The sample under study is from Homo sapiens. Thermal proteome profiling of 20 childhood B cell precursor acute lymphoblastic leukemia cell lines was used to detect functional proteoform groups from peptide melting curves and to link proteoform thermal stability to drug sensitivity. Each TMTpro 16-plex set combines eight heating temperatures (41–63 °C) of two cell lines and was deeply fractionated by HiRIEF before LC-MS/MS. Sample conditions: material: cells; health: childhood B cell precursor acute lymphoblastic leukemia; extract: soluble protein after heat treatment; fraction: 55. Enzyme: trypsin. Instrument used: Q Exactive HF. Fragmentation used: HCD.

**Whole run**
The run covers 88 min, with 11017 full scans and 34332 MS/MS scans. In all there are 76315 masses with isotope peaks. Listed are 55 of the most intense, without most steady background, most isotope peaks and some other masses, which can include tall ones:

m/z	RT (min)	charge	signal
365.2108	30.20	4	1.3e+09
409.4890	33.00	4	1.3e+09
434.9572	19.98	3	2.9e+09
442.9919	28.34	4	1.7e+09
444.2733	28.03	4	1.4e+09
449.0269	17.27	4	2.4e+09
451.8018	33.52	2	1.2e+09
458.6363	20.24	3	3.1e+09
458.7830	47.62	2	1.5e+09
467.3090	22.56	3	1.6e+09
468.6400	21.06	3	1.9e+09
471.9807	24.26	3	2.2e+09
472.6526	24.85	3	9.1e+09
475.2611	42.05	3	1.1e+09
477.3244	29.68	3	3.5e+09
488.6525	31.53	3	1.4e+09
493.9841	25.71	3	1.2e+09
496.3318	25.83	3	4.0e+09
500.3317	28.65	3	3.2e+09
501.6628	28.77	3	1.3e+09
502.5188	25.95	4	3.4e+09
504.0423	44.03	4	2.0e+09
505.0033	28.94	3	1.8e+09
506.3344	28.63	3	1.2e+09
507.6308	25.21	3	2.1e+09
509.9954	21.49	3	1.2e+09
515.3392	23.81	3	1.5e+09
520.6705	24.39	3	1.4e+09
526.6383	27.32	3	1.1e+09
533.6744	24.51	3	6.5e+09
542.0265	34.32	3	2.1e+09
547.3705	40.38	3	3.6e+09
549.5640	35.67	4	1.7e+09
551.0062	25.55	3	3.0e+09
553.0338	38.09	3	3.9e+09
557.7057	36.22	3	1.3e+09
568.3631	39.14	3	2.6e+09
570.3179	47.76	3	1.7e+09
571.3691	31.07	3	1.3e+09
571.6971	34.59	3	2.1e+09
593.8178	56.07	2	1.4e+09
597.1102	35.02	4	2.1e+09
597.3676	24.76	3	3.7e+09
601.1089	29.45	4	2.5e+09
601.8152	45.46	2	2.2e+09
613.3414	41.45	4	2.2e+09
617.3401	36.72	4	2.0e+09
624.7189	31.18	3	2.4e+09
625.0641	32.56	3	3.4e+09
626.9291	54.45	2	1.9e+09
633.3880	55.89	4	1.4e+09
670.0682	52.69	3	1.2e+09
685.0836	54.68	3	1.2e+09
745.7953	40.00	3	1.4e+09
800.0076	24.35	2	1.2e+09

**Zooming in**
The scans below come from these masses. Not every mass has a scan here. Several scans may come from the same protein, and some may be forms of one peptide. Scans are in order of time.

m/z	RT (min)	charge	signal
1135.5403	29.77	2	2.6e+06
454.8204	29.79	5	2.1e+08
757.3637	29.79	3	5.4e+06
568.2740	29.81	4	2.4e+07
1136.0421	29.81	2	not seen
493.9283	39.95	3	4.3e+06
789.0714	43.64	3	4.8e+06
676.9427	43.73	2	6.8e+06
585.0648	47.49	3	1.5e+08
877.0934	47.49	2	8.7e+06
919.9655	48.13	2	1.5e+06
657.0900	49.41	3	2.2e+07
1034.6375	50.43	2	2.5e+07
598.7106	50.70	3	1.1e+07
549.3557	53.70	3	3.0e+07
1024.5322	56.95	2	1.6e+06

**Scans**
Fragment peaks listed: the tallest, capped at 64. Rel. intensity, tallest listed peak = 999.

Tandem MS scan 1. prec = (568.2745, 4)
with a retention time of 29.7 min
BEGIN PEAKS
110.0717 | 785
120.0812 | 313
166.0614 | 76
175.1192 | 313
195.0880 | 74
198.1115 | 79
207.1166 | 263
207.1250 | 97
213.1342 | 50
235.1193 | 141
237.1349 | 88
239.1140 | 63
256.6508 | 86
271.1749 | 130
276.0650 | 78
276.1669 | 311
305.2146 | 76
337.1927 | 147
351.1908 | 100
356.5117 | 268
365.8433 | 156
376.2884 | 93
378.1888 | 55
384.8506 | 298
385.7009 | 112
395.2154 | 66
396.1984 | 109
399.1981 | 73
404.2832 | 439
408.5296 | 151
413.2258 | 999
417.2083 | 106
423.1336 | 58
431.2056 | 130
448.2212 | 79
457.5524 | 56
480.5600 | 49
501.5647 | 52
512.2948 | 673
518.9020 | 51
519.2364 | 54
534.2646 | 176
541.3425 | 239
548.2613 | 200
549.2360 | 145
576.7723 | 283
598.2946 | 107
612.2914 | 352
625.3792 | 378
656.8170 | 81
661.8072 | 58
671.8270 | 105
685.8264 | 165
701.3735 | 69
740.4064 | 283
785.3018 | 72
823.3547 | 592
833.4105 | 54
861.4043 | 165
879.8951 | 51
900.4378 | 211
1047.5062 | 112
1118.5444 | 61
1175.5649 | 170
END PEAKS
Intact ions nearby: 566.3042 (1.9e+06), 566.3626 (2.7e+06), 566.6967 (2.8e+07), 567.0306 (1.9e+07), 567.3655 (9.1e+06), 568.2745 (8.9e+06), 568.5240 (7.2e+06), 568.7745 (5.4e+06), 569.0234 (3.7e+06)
Proposed sequence: (tmtpro)-VHC(cam)C(cam)PHGAFC(cam)DLVHTR
ID confidence: confident, 99%
From: Progranulin (GRN, P28799)
Explained peaks: y3 = 413.2258 | immonium H = 110.0717 | y4 = 512.2948 | b11^2 = 823.3547 | b1 = 404.2832 | y5 = 625.3792 | b8^2 = 612.2914 | immonium F = 120.0812 | y1 = 175.1192 | y2 = 276.1669 | b7^3 = 384.8506 | b7^2 = 576.7723 | y6 = 740.4064 | y3^2 = 207.1166 | b2 = 541.3425 | y7 = 900.4378 | b6^2 = 548.2613 | y10 = 1175.5649 | b9^2 = 685.8264 | b4 = 861.4043 | b6^3 = 365.8433 | b8^3 = 408.5296 | b11^3 = 549.2360 | int. PH = 235.1193 | b4^2 = 431.2056 | b2^2 = 271.1749 | y8 = 1047.5062 | y3-NH3 = 396.1984 | b3^2 = 351.1908 | int. PH-CO = 207.1250 | a1 = 376.2884 | int. VH = 237.1349 | y4^2 = 256.6508 | y11^2 = 656.8170 | y3-H2O^2 = 198.1115 | int. C(cam)D = 276.0650 | tag ion = 305.2146 | int. HG = 195.0880 | b3 = 701.3735 | y3-H2O = 395.2154 | int. HT = 239.1140 | y9 = 1118.5444 | int. FC(cam)D = 423.1336 | b9^3 = 457.5524 | a4 = 833.4105 | b12^2 = 879.8951

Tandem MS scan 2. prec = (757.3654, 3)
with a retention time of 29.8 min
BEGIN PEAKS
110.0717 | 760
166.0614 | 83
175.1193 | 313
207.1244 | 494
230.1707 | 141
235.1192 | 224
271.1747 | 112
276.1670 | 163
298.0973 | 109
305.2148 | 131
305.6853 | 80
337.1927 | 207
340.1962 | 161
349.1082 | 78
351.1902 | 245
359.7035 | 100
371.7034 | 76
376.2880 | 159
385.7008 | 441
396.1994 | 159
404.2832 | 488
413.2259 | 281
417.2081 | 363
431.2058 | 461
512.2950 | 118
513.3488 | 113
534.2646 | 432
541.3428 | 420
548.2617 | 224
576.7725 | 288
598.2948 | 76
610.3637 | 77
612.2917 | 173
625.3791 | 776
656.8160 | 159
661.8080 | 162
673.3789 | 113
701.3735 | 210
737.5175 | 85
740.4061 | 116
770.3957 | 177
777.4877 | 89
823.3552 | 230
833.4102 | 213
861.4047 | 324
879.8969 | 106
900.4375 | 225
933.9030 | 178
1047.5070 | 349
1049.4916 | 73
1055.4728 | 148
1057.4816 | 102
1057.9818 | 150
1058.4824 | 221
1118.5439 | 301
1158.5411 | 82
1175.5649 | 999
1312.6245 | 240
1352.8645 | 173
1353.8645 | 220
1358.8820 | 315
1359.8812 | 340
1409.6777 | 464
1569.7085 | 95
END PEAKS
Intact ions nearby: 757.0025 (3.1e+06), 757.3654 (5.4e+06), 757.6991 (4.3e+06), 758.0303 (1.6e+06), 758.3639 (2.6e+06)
The same neutral mass as scan 1, in a different charge state and at about the same time. Recurring here: that scan's y4, y5, y6, y7, y8, y9, y10 and y11^2.
Proposed sequence: (tmtpro)-VHC(cam)C(cam)PHGAFC(cam)DLVHTR
ID confidence: confident, 99%
From: Progranulin (GRN, P28799)
Explained peaks: y10 = 1175.5649 | y5 = 625.3791 | immonium H = 110.0717 | int. PH-CO = 207.1244 | b1 = 404.2832 | y12 = 1409.6777 | b4^2 = 431.2058 | b2 = 541.3428 | y8 = 1047.5070 | b4 = 861.4047 | y1 = 175.1193 | y9 = 1118.5439 | b7^2 = 576.7725 | y3 = 413.2259 | b3^2 = 351.1902 | y11 = 1312.6245 | b11^2 = 823.3552 | y7 = 900.4375 | int. PH = 235.1192 | b6^2 = 548.2617 | a4 = 833.4102 | b3 = 701.3735 | y15^2 = 933.9030 | b8^2 = 612.2917 | y2 = 276.1670 | y3-NH3 = 396.1994 | a1 = 376.2880 | y11^2 = 656.8160 | tag ion = 305.2148 | y4 = 512.2950 | y6 = 740.4061 | a2 = 513.3488 | a3 = 673.3789 | b2^2 = 271.1747 | int. HC(cam) = 298.0973 | b12^2 = 879.8969 | y13 = 1569.7085 | y10-NH3 = 1158.5411

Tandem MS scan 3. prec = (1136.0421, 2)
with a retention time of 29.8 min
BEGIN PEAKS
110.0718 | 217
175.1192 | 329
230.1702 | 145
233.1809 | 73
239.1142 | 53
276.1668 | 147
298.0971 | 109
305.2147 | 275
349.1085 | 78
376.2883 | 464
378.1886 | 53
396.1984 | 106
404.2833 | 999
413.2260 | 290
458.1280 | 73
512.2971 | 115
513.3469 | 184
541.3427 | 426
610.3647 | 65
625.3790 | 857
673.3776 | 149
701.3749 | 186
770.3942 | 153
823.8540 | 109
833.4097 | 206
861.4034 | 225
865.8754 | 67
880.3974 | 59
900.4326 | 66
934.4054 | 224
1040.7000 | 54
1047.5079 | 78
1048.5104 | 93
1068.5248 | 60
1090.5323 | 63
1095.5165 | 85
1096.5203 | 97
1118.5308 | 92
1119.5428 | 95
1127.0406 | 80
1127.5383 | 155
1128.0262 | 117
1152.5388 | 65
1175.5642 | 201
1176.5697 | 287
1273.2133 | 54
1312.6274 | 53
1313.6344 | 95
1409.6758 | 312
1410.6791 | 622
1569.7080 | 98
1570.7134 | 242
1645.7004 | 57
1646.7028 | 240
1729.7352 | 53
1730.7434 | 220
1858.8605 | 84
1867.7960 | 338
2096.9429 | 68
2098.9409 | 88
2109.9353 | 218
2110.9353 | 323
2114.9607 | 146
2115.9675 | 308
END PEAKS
Proposed sequence: (tmtpro)-VHC(cam)C(cam)PHGAFC(cam)DLVHTR picked at isotope +1
ID confidence: confident, 99%
From: Progranulin (GRN, P28799)
Explained peaks: b1 = 404.2833 | y5 = 625.3790 | y12 iso1 = 1410.6791 | a1 = 376.2883 | b2 = 541.3427 | y1 = 175.1192 | y12 = 1409.6758 | y3 = 413.2260 | y10 iso1 = 1176.5697 | tag ion = 305.2147 | y13 iso1 = 1570.7134 | b11 iso1 = 1646.7028 | b4 = 861.4034 | y14 iso1 = 1730.7434 | immonium H = 110.0718 | a4 = 833.4097 | y10 = 1175.5642 | b3 = 701.3749 | a2 = 513.3469 | a3 = 673.3776 | y2 = 276.1668 | y4 = 512.2971 | int. HC(cam) = 298.0971 | y3-NH3 = 396.1984 | y13 = 1569.7080 | b6 iso1 = 1096.5203 | y11 iso1 = 1313.6344 | y8 iso1 = 1048.5104 | b6 = 1095.5165 | y8 = 1047.5079 | int. HC(cam)C(cam) = 458.1280 | y7 = 900.4326 | b7 = 1152.5388 | b11 = 1645.7004 | y14 = 1729.7352 | y11 = 1312.6274 | int. HT = 239.1142

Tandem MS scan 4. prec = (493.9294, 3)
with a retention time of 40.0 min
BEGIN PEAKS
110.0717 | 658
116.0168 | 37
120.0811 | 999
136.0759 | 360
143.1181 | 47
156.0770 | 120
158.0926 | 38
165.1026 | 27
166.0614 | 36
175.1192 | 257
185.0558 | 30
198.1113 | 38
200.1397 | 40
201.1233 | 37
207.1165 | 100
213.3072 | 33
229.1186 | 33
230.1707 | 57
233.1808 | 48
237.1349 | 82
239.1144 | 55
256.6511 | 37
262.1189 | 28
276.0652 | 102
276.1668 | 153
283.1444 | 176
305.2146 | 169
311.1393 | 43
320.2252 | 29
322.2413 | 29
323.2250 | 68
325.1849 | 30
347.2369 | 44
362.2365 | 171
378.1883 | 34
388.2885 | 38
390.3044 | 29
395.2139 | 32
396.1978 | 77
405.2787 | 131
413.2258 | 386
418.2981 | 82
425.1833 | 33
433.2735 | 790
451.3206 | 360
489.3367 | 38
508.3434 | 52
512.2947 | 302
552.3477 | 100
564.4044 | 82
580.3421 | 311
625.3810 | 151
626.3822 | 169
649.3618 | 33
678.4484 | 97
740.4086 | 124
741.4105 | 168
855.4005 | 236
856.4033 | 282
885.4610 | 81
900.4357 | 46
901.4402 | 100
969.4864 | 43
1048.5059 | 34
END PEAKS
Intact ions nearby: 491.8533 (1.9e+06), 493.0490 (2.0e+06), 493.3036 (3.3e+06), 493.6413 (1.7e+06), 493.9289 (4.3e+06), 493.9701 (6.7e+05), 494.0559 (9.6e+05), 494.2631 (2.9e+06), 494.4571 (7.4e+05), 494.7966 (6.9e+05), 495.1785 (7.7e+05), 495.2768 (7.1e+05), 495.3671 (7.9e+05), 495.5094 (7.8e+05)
Relative to scan 1, the neutral mass is about 790.30 Da lighter. The peaks in common include scan 1's y2, y3, y3^2, y4, y4^2, y5, y6 and y7.
Proposed sequence: (tmtpro)-GAFC(cam)DLVHTR
ID confidence: confident, 99%
From: Progranulin (GRN, P28799)
Explained peaks: immonium F = 120.0811 | b2 = 433.2735 | immonium H = 110.0717 | y3 = 413.2258 | b3 = 580.3421 | y4 = 512.2947 | y1 = 175.1192 | b5 = 855.4005 | b1 = 362.2365 | tag ion = 305.2146 | y2 = 276.1668 | y5 = 625.3810 | a2 = 405.2787 | y6 = 740.4086 | int. C(cam)D = 276.0652 | y3^2 = 207.1165 | a3 = 552.3477 | int. VH = 237.1349 | y3-NH3 = 396.1978 | int. HT = 239.1144 | y7 = 900.4357 | y3-H2O^2 = 198.1113 | y1-NH3 = 158.0926 | y4^2 = 256.6511 | int. DL-CO = 201.1233 | int. DL = 229.1186 | y3-H2O = 395.2139

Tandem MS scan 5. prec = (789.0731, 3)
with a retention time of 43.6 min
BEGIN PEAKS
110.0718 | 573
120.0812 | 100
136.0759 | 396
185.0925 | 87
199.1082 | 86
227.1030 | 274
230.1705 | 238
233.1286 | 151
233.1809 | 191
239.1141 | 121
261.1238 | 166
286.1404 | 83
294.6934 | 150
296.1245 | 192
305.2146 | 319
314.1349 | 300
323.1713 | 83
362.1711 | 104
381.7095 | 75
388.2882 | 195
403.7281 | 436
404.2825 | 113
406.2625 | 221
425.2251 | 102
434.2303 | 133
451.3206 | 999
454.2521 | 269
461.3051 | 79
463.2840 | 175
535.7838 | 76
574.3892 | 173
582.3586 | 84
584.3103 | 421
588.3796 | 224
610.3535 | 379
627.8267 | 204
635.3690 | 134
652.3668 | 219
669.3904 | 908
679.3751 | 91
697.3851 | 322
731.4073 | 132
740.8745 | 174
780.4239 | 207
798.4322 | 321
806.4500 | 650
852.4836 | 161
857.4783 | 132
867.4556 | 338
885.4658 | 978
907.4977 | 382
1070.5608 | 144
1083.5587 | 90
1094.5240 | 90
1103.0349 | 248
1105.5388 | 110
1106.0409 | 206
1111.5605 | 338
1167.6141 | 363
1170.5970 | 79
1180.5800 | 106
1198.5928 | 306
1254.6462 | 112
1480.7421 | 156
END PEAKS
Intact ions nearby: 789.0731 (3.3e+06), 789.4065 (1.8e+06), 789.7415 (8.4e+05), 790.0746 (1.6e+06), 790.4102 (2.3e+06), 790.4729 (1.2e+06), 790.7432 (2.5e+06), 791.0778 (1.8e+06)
Proposed sequence: (tmtpro)-TGFSTSPESPYTHW(diox)K(tmtpro)
ID confidence: probable, 90%
From: Protein arginine N-methyltransferase 1 (PRMT1, Q99873)
Explained peaks: y1 = 451.3206 | b6 = 885.4658 | y2 = 669.3904 | y3 = 806.4500 | immonium H = 110.0718 | y3^2 = 403.7281 | y6^2 = 584.3103 | immonium Y = 136.0759 | y4 = 907.4977 | b3 = 610.3535 | y6 = 1167.6141 | b6-H2O = 867.4556 | b8 = 1111.5605 | b4 = 697.3851 | b5 = 798.4322 | tag ion = 305.2146 | b9 = 1198.5928 | int. SPE = 314.1349 | int. PE = 227.1030 | y4^2 = 454.2521 | b1 = 406.2625 | y2-NH3 = 652.3668 | b5-H2O = 780.4239 | y7^2 = 627.8267 | int. SPE-H2O = 296.1245 | b2 = 463.2840 | y9^2 = 740.8745 | int. PY = 261.1238 | y9 = 1480.7421 | int. PY-CO = 233.1286 | y5 = 1070.5608 | int. TH = 239.1141 | y7 = 1254.6462 | b9-H2O = 1180.5800 | int. PYT = 362.1711 | immonium F = 120.0812 | b4-H2O = 679.3751 | a8 = 1083.5587 | int. SP = 185.0925 | int. PE-CO = 199.1082 | a3 = 582.3586 | int. TSP = 286.1404 | a9 = 1170.5970 | y5^2 = 535.7838

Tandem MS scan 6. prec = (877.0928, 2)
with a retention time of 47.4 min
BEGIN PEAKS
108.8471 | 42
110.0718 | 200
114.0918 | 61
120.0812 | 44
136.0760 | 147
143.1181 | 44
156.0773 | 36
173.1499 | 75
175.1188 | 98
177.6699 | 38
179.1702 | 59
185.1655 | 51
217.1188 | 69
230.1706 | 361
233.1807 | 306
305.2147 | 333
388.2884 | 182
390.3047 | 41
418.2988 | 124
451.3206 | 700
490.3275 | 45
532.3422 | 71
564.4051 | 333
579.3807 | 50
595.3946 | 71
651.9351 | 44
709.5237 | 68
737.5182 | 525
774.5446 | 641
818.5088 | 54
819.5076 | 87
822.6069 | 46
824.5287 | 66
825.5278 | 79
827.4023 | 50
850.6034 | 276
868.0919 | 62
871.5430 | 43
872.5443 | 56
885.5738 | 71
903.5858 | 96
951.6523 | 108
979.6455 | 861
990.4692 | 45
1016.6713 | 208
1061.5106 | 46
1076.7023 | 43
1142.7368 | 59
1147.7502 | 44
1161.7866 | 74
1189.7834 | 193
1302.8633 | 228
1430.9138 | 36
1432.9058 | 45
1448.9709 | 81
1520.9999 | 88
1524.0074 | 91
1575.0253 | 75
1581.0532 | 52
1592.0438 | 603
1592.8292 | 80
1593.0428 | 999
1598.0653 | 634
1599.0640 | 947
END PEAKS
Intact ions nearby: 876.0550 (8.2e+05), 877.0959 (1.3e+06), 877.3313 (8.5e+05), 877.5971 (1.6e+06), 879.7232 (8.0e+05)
Proposed sequence: (tmtpro)-K(tmtpro)LEPILK(tmtpro)
ID confidence: confident, 98%
From: Axin interactor, dorsalization-associated protein (AIDA, Q96BJ3)
Explained peaks: b3 = 979.6455 | y1 = 451.3206 | y4 = 774.5446 | b1 = 737.5182 | tag ion = 305.2147 | y2 = 564.4051 | b2 = 850.6034 | b6 = 1302.8633 | y6 = 1016.6713 | b5 = 1189.7834 | a3 = 951.6523 | y5 = 903.5858 | a5 = 1161.7866 | y5-H2O = 885.5738 | b5^2 = 595.3946 | a1 = 709.5237 | p-H2O^2 = 868.0919 | a2 = 822.6069 | b6^2 = 651.9351 | b4 = 1076.7023

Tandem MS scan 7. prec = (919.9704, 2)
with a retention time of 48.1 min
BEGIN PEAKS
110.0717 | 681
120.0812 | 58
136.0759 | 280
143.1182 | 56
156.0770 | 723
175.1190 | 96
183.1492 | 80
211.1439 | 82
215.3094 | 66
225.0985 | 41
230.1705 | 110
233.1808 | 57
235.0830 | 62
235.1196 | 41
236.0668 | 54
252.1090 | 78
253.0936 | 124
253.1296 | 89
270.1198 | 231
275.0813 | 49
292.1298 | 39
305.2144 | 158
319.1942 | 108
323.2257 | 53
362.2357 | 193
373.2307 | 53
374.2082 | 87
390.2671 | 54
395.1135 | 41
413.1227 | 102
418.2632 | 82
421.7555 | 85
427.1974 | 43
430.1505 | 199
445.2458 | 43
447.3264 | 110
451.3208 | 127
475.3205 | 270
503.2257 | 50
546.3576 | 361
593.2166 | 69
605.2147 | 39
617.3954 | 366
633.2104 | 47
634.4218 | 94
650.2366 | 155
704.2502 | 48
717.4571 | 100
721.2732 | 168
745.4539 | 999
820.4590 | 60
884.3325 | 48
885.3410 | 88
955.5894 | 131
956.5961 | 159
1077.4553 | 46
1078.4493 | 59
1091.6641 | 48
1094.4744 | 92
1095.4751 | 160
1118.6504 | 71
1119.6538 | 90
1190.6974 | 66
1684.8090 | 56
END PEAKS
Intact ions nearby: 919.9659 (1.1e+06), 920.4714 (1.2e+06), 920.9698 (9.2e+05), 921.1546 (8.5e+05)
Proposed sequence: (tmtpro)-GIAAQPLYAGYC(cam)NH
ID confidence: probable, 90%
From: Beta-hexosaminidase subunit beta (HEXB, P07686)
Explained peaks: b5 = 745.4539 | y1 = 156.0770 | immonium H = 110.0717 | b4 = 617.3954 | b3 = 546.3576 | immonium Y = 136.0759 | b2 = 475.3205 | y2 = 270.1198 | y3 = 430.1505 | b1 = 362.2357 | y6 = 721.2732 | b7 iso1 = 956.5961 | tag ion = 305.2144 | y5 = 650.2366 | b7 = 955.5894 | y2-NH3 = 253.0936 | a2 = 447.3264 | y3-NH3 = 413.1227 | a5 = 717.4571 | y9 = 1094.4744 | b8 iso1 = 1119.6538 | int. PLY = 374.2082 | int. PL = 211.1439 | int. PL-CO = 183.1492 | y2-H2O = 252.1090 | b8 = 1118.6504 | y4 = 593.2166 | y9-NH3 iso1 = 1078.4493 | int. C(cam)N = 275.0813 | y6-NH3 = 704.2502 | y7 = 884.3325 | y5-NH3 = 633.2104 | y9-NH3 = 1077.4553 | int. PLYA = 445.2458 | int. YAG = 292.1298

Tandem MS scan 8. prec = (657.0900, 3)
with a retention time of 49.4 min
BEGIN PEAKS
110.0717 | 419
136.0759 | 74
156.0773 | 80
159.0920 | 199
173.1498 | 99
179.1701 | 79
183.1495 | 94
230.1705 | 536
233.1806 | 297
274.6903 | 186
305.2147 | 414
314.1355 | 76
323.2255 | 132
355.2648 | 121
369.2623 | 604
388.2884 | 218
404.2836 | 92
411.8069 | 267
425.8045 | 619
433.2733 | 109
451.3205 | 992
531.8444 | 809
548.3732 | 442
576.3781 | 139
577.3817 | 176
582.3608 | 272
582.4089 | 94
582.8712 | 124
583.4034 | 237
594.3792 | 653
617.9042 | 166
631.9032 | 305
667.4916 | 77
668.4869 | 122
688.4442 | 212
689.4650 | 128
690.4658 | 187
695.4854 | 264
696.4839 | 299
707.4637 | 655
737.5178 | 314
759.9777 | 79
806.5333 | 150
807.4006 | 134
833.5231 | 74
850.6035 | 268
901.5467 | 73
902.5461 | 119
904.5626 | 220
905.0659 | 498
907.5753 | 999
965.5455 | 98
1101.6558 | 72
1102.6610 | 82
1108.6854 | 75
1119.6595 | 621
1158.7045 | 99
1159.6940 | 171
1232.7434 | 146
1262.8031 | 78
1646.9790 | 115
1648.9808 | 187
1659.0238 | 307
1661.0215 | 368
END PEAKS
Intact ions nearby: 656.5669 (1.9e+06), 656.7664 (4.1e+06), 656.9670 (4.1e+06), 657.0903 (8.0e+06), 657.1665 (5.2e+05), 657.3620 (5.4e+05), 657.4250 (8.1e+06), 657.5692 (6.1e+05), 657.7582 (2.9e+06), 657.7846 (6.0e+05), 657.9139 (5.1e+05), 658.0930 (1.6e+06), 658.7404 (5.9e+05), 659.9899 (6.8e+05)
Proposed sequence: (tmtpro)-K(tmtpro)IPDTVLE(me)K(tmtpro)
ID confidence: probable, 90%
From: DNA-dependent protein kinase catalytic subunit (PRKDC, P78527)
Explained peaks: y5 = 907.5753 | y1 = 451.3205 | b4^2 = 531.8444 | y3 = 707.4637 | y2 = 594.3792 | y7 = 1119.6595 | b2^2 = 425.8045 | b1^2 = 369.2623 | tag ion = 305.2147 | b1 = 737.5178 | b6^2 = 631.9032 | b2 = 850.6035 | b7^2 = 688.4442 | y4 = 806.5333 | y8 = 1232.7434 | y7-H2O iso1 = 1102.6610 | b8^2 = 759.9777 | b6 = 1262.8031 | int. PDT = 314.1355 | y7-H2O = 1101.6558

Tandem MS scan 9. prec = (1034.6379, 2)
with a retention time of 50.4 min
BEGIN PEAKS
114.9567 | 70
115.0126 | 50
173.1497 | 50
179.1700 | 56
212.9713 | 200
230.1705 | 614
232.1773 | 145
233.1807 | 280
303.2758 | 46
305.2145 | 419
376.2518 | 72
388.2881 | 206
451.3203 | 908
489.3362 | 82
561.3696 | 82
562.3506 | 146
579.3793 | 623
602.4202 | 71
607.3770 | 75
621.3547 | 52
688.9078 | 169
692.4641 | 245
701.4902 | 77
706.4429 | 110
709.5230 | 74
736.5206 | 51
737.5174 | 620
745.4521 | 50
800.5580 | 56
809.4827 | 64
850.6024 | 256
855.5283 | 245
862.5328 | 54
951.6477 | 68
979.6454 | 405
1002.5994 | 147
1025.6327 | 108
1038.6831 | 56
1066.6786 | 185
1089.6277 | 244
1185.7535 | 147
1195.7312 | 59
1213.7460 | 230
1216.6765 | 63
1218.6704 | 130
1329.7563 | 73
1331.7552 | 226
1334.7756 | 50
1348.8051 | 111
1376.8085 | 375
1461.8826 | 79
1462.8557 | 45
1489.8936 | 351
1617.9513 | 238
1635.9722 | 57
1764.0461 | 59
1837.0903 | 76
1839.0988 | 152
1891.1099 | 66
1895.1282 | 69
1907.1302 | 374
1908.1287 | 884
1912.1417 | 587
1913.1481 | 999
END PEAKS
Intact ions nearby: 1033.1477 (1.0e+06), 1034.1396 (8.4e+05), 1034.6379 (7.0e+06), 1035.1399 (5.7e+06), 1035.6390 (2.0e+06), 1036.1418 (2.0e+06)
Proposed sequence: (tmtpro)-K(tmtpro)LESFYIQK(tmtpro)
ID confidence: confident, 99%
From: Beta-hexosaminidase subunit beta (HEXB, P07686)
Explained peaks: y1 = 451.3203 | y2 = 579.3793 | b1 = 737.5174 | tag ion = 305.2145 | b3 = 979.6454 | b6 = 1376.8085 | b7 = 1489.8936 | b2 = 850.6024 | y3 = 692.4641 | y4 = 855.5283 | y6 = 1089.6277 | b8 = 1617.9513 | b5 = 1213.7460 | y8 = 1331.7552 | b4 = 1066.6786 | b6^2 = 688.9078 | a5 = 1185.7535 | y5 = 1002.5994 | y2-NH3 = 562.3506 | y7 = 1218.6704 | p-H2O^2 = 1025.6327 | y2-H2O = 561.3696 | b5^2 = 607.3770 | a1 = 709.5230 | a3 = 951.6477 | b8^2 = 809.4827 | b5-H2O = 1195.7312 | a4 = 1038.6831 | b7^2 = 745.4521

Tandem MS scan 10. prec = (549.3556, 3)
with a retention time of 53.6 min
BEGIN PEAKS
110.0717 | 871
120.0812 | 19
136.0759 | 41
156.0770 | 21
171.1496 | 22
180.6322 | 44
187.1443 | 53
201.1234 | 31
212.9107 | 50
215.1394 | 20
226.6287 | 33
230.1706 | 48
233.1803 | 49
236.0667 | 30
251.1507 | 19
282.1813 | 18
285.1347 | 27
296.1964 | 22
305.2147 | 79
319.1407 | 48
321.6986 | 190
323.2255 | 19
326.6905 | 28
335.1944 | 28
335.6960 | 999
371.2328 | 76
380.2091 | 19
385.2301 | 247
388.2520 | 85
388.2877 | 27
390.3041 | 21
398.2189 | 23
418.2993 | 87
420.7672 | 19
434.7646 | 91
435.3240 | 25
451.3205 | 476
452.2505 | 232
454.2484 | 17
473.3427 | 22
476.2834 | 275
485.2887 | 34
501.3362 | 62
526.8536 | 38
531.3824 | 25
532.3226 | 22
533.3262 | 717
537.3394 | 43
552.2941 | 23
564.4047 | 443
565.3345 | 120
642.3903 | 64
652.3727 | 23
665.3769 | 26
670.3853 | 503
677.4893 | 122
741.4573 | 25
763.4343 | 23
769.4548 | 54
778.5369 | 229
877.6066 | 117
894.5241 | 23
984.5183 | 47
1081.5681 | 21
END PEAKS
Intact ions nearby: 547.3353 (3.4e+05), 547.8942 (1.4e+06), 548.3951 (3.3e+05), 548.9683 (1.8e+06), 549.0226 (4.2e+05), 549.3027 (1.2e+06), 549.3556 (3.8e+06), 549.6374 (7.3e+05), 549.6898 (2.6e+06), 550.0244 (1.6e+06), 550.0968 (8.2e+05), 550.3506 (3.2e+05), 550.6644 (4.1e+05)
Proposed sequence: (tmtpro)-LDHVVTIIK(tmtpro)
ID confidence: confident, 99%
From: Protein arginine N-methyltransferase 1 (PRMT1, Q99873)
Explained peaks: b3^2 = 335.6960 | immonium H = 110.0717 | b2 = 533.3262 | b3 = 670.3853 | y1 = 451.3205 | y2 = 564.4047 | b6-H2O^2 = 476.2834 | b4^2 = 385.2301 | y4 = 778.5369 | y3 = 677.4893 | y5 = 877.6066 | b5^2 = 434.7646 | b1 = 418.2993 | tag ion = 305.2147 | a3 = 642.3903 | b4 = 769.4548 | int. TI-CO = 187.1443 | b6^2 = 485.2887 | int. VT = 201.1234 | b3-H2O^2 = 326.6905 | a4 = 741.4573 | b3-H2O = 652.3727 | a1 = 390.3041 | int. TI = 215.1394

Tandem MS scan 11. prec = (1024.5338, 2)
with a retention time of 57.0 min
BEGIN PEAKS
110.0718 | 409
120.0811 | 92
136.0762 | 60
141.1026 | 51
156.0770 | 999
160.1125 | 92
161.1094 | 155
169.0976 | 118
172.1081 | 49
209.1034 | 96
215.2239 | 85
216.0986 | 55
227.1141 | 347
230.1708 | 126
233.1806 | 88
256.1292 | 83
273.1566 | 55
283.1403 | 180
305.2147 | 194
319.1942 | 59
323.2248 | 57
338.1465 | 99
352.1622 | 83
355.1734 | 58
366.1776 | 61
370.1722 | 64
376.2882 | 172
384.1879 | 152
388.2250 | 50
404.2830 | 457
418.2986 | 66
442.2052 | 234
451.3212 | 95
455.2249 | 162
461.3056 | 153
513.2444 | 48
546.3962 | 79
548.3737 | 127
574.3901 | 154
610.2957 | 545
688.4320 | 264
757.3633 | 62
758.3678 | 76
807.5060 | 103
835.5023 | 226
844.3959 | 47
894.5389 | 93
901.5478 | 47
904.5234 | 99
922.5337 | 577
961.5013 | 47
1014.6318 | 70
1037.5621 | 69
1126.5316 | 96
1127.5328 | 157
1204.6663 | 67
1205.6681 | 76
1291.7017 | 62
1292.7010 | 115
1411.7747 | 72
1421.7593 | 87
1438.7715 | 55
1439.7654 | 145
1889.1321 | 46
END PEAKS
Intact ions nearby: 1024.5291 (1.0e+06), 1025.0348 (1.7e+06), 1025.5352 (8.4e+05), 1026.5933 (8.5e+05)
Proposed sequence: (tmtpro)-VGLNFSPGQSFPASQAH
ID confidence: confident, 99%
From: Alpha-2-macroglobulin (A2M, Q7SIH1, Bos taurus), a common contaminant
Explained peaks: y1 = 156.0770 | b6 = 922.5337 | y6 = 610.2957 | b1 = 404.2830 | immonium H = 110.0718 | y2 = 227.1141 | b4 = 688.4320 | y4 = 442.2052 | b5 = 835.5023 | tag ion = 305.2147 | int. PGQ = 283.1403 | a1 = 376.2882 | int. PASQA = 455.2249 | b3 = 574.3901 | b2 = 461.3056 | int. PASQ = 384.1879 | int. PA = 169.0976 | a5 = 807.5060 | y3-NH3 = 338.1465 | b6-H2O = 904.5234 | y2-H2O = 209.1034 | y11 = 1126.5316 | a6 = 894.5389 | immonium F = 120.0811 | int. PAS = 256.1292 | a3 = 546.3962 | b9 iso1 = 1205.6681 | b9 = 1204.6663 | int. SPGQ = 370.1722 | y7 = 757.3633 | b10 = 1291.7017 | y3 = 355.1734 | b11 = 1438.7715 | int. QS = 216.0986 | int. PA-CO = 141.1026 | y5 = 513.2444 | y8 = 844.3959

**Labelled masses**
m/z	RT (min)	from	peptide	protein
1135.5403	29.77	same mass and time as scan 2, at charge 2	(tmtpro)-VHC(cam)C(cam)PHGAFC(cam)DLVHTR	GRN
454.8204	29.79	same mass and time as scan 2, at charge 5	(tmtpro)-VHC(cam)C(cam)PHGAFC(cam)DLVHTR	GRN
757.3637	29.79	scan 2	(tmtpro)-VHC(cam)C(cam)PHGAFC(cam)DLVHTR	GRN
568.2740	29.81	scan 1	(tmtpro)-VHC(cam)C(cam)PHGAFC(cam)DLVHTR	GRN
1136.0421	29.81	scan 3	(tmtpro)-VHC(cam)C(cam)PHGAFC(cam)DLVHTR picked at isotope +1	GRN
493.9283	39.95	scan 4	(tmtpro)-GAFC(cam)DLVHTR	GRN
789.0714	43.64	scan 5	(tmtpro)-TGFSTSPESPYTHW(diox)K(tmtpro)	PRMT1
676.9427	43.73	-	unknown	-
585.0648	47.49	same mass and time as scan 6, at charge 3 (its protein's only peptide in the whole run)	(tmtpro)-K(tmtpro)LEPILK(tmtpro)	AIDA (rests on one peptide)
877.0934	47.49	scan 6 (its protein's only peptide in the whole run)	(tmtpro)-K(tmtpro)LEPILK(tmtpro)	AIDA (rests on one peptide)
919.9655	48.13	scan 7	(tmtpro)-GIAAQPLYAGYC(cam)NH	HEXB
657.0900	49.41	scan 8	(tmtpro)-K(tmtpro)IPDTVLE(me)K(tmtpro)	PRKDC
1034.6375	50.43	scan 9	(tmtpro)-K(tmtpro)LESFYIQK(tmtpro)	HEXB
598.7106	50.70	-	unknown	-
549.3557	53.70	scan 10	(tmtpro)-LDHVVTIIK(tmtpro)	PRMT1
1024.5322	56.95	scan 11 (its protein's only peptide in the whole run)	(tmtpro)-VGLNFSPGQSFPASQAH	A2M of Bos taurus, a contaminant (rests on one peptide)

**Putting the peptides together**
- Scans 1, 2, 3 and 4: 2 peptides of Progranulin (GRN, P28799). These scans cover residues 162-177 of its 593 residues.
- Scans 5 and 10: 2 peptides of Protein arginine N-methyltransferase 1 (PRMT1, Q99873). These scans cover residues 135-143 and 299-313 of its 371 residues.
- Scans 7 and 9: 2 peptides of Beta-hexosaminidase subunit beta (HEXB, P07686). These scans cover residues 382-390 and 540-553 of its 556 residues.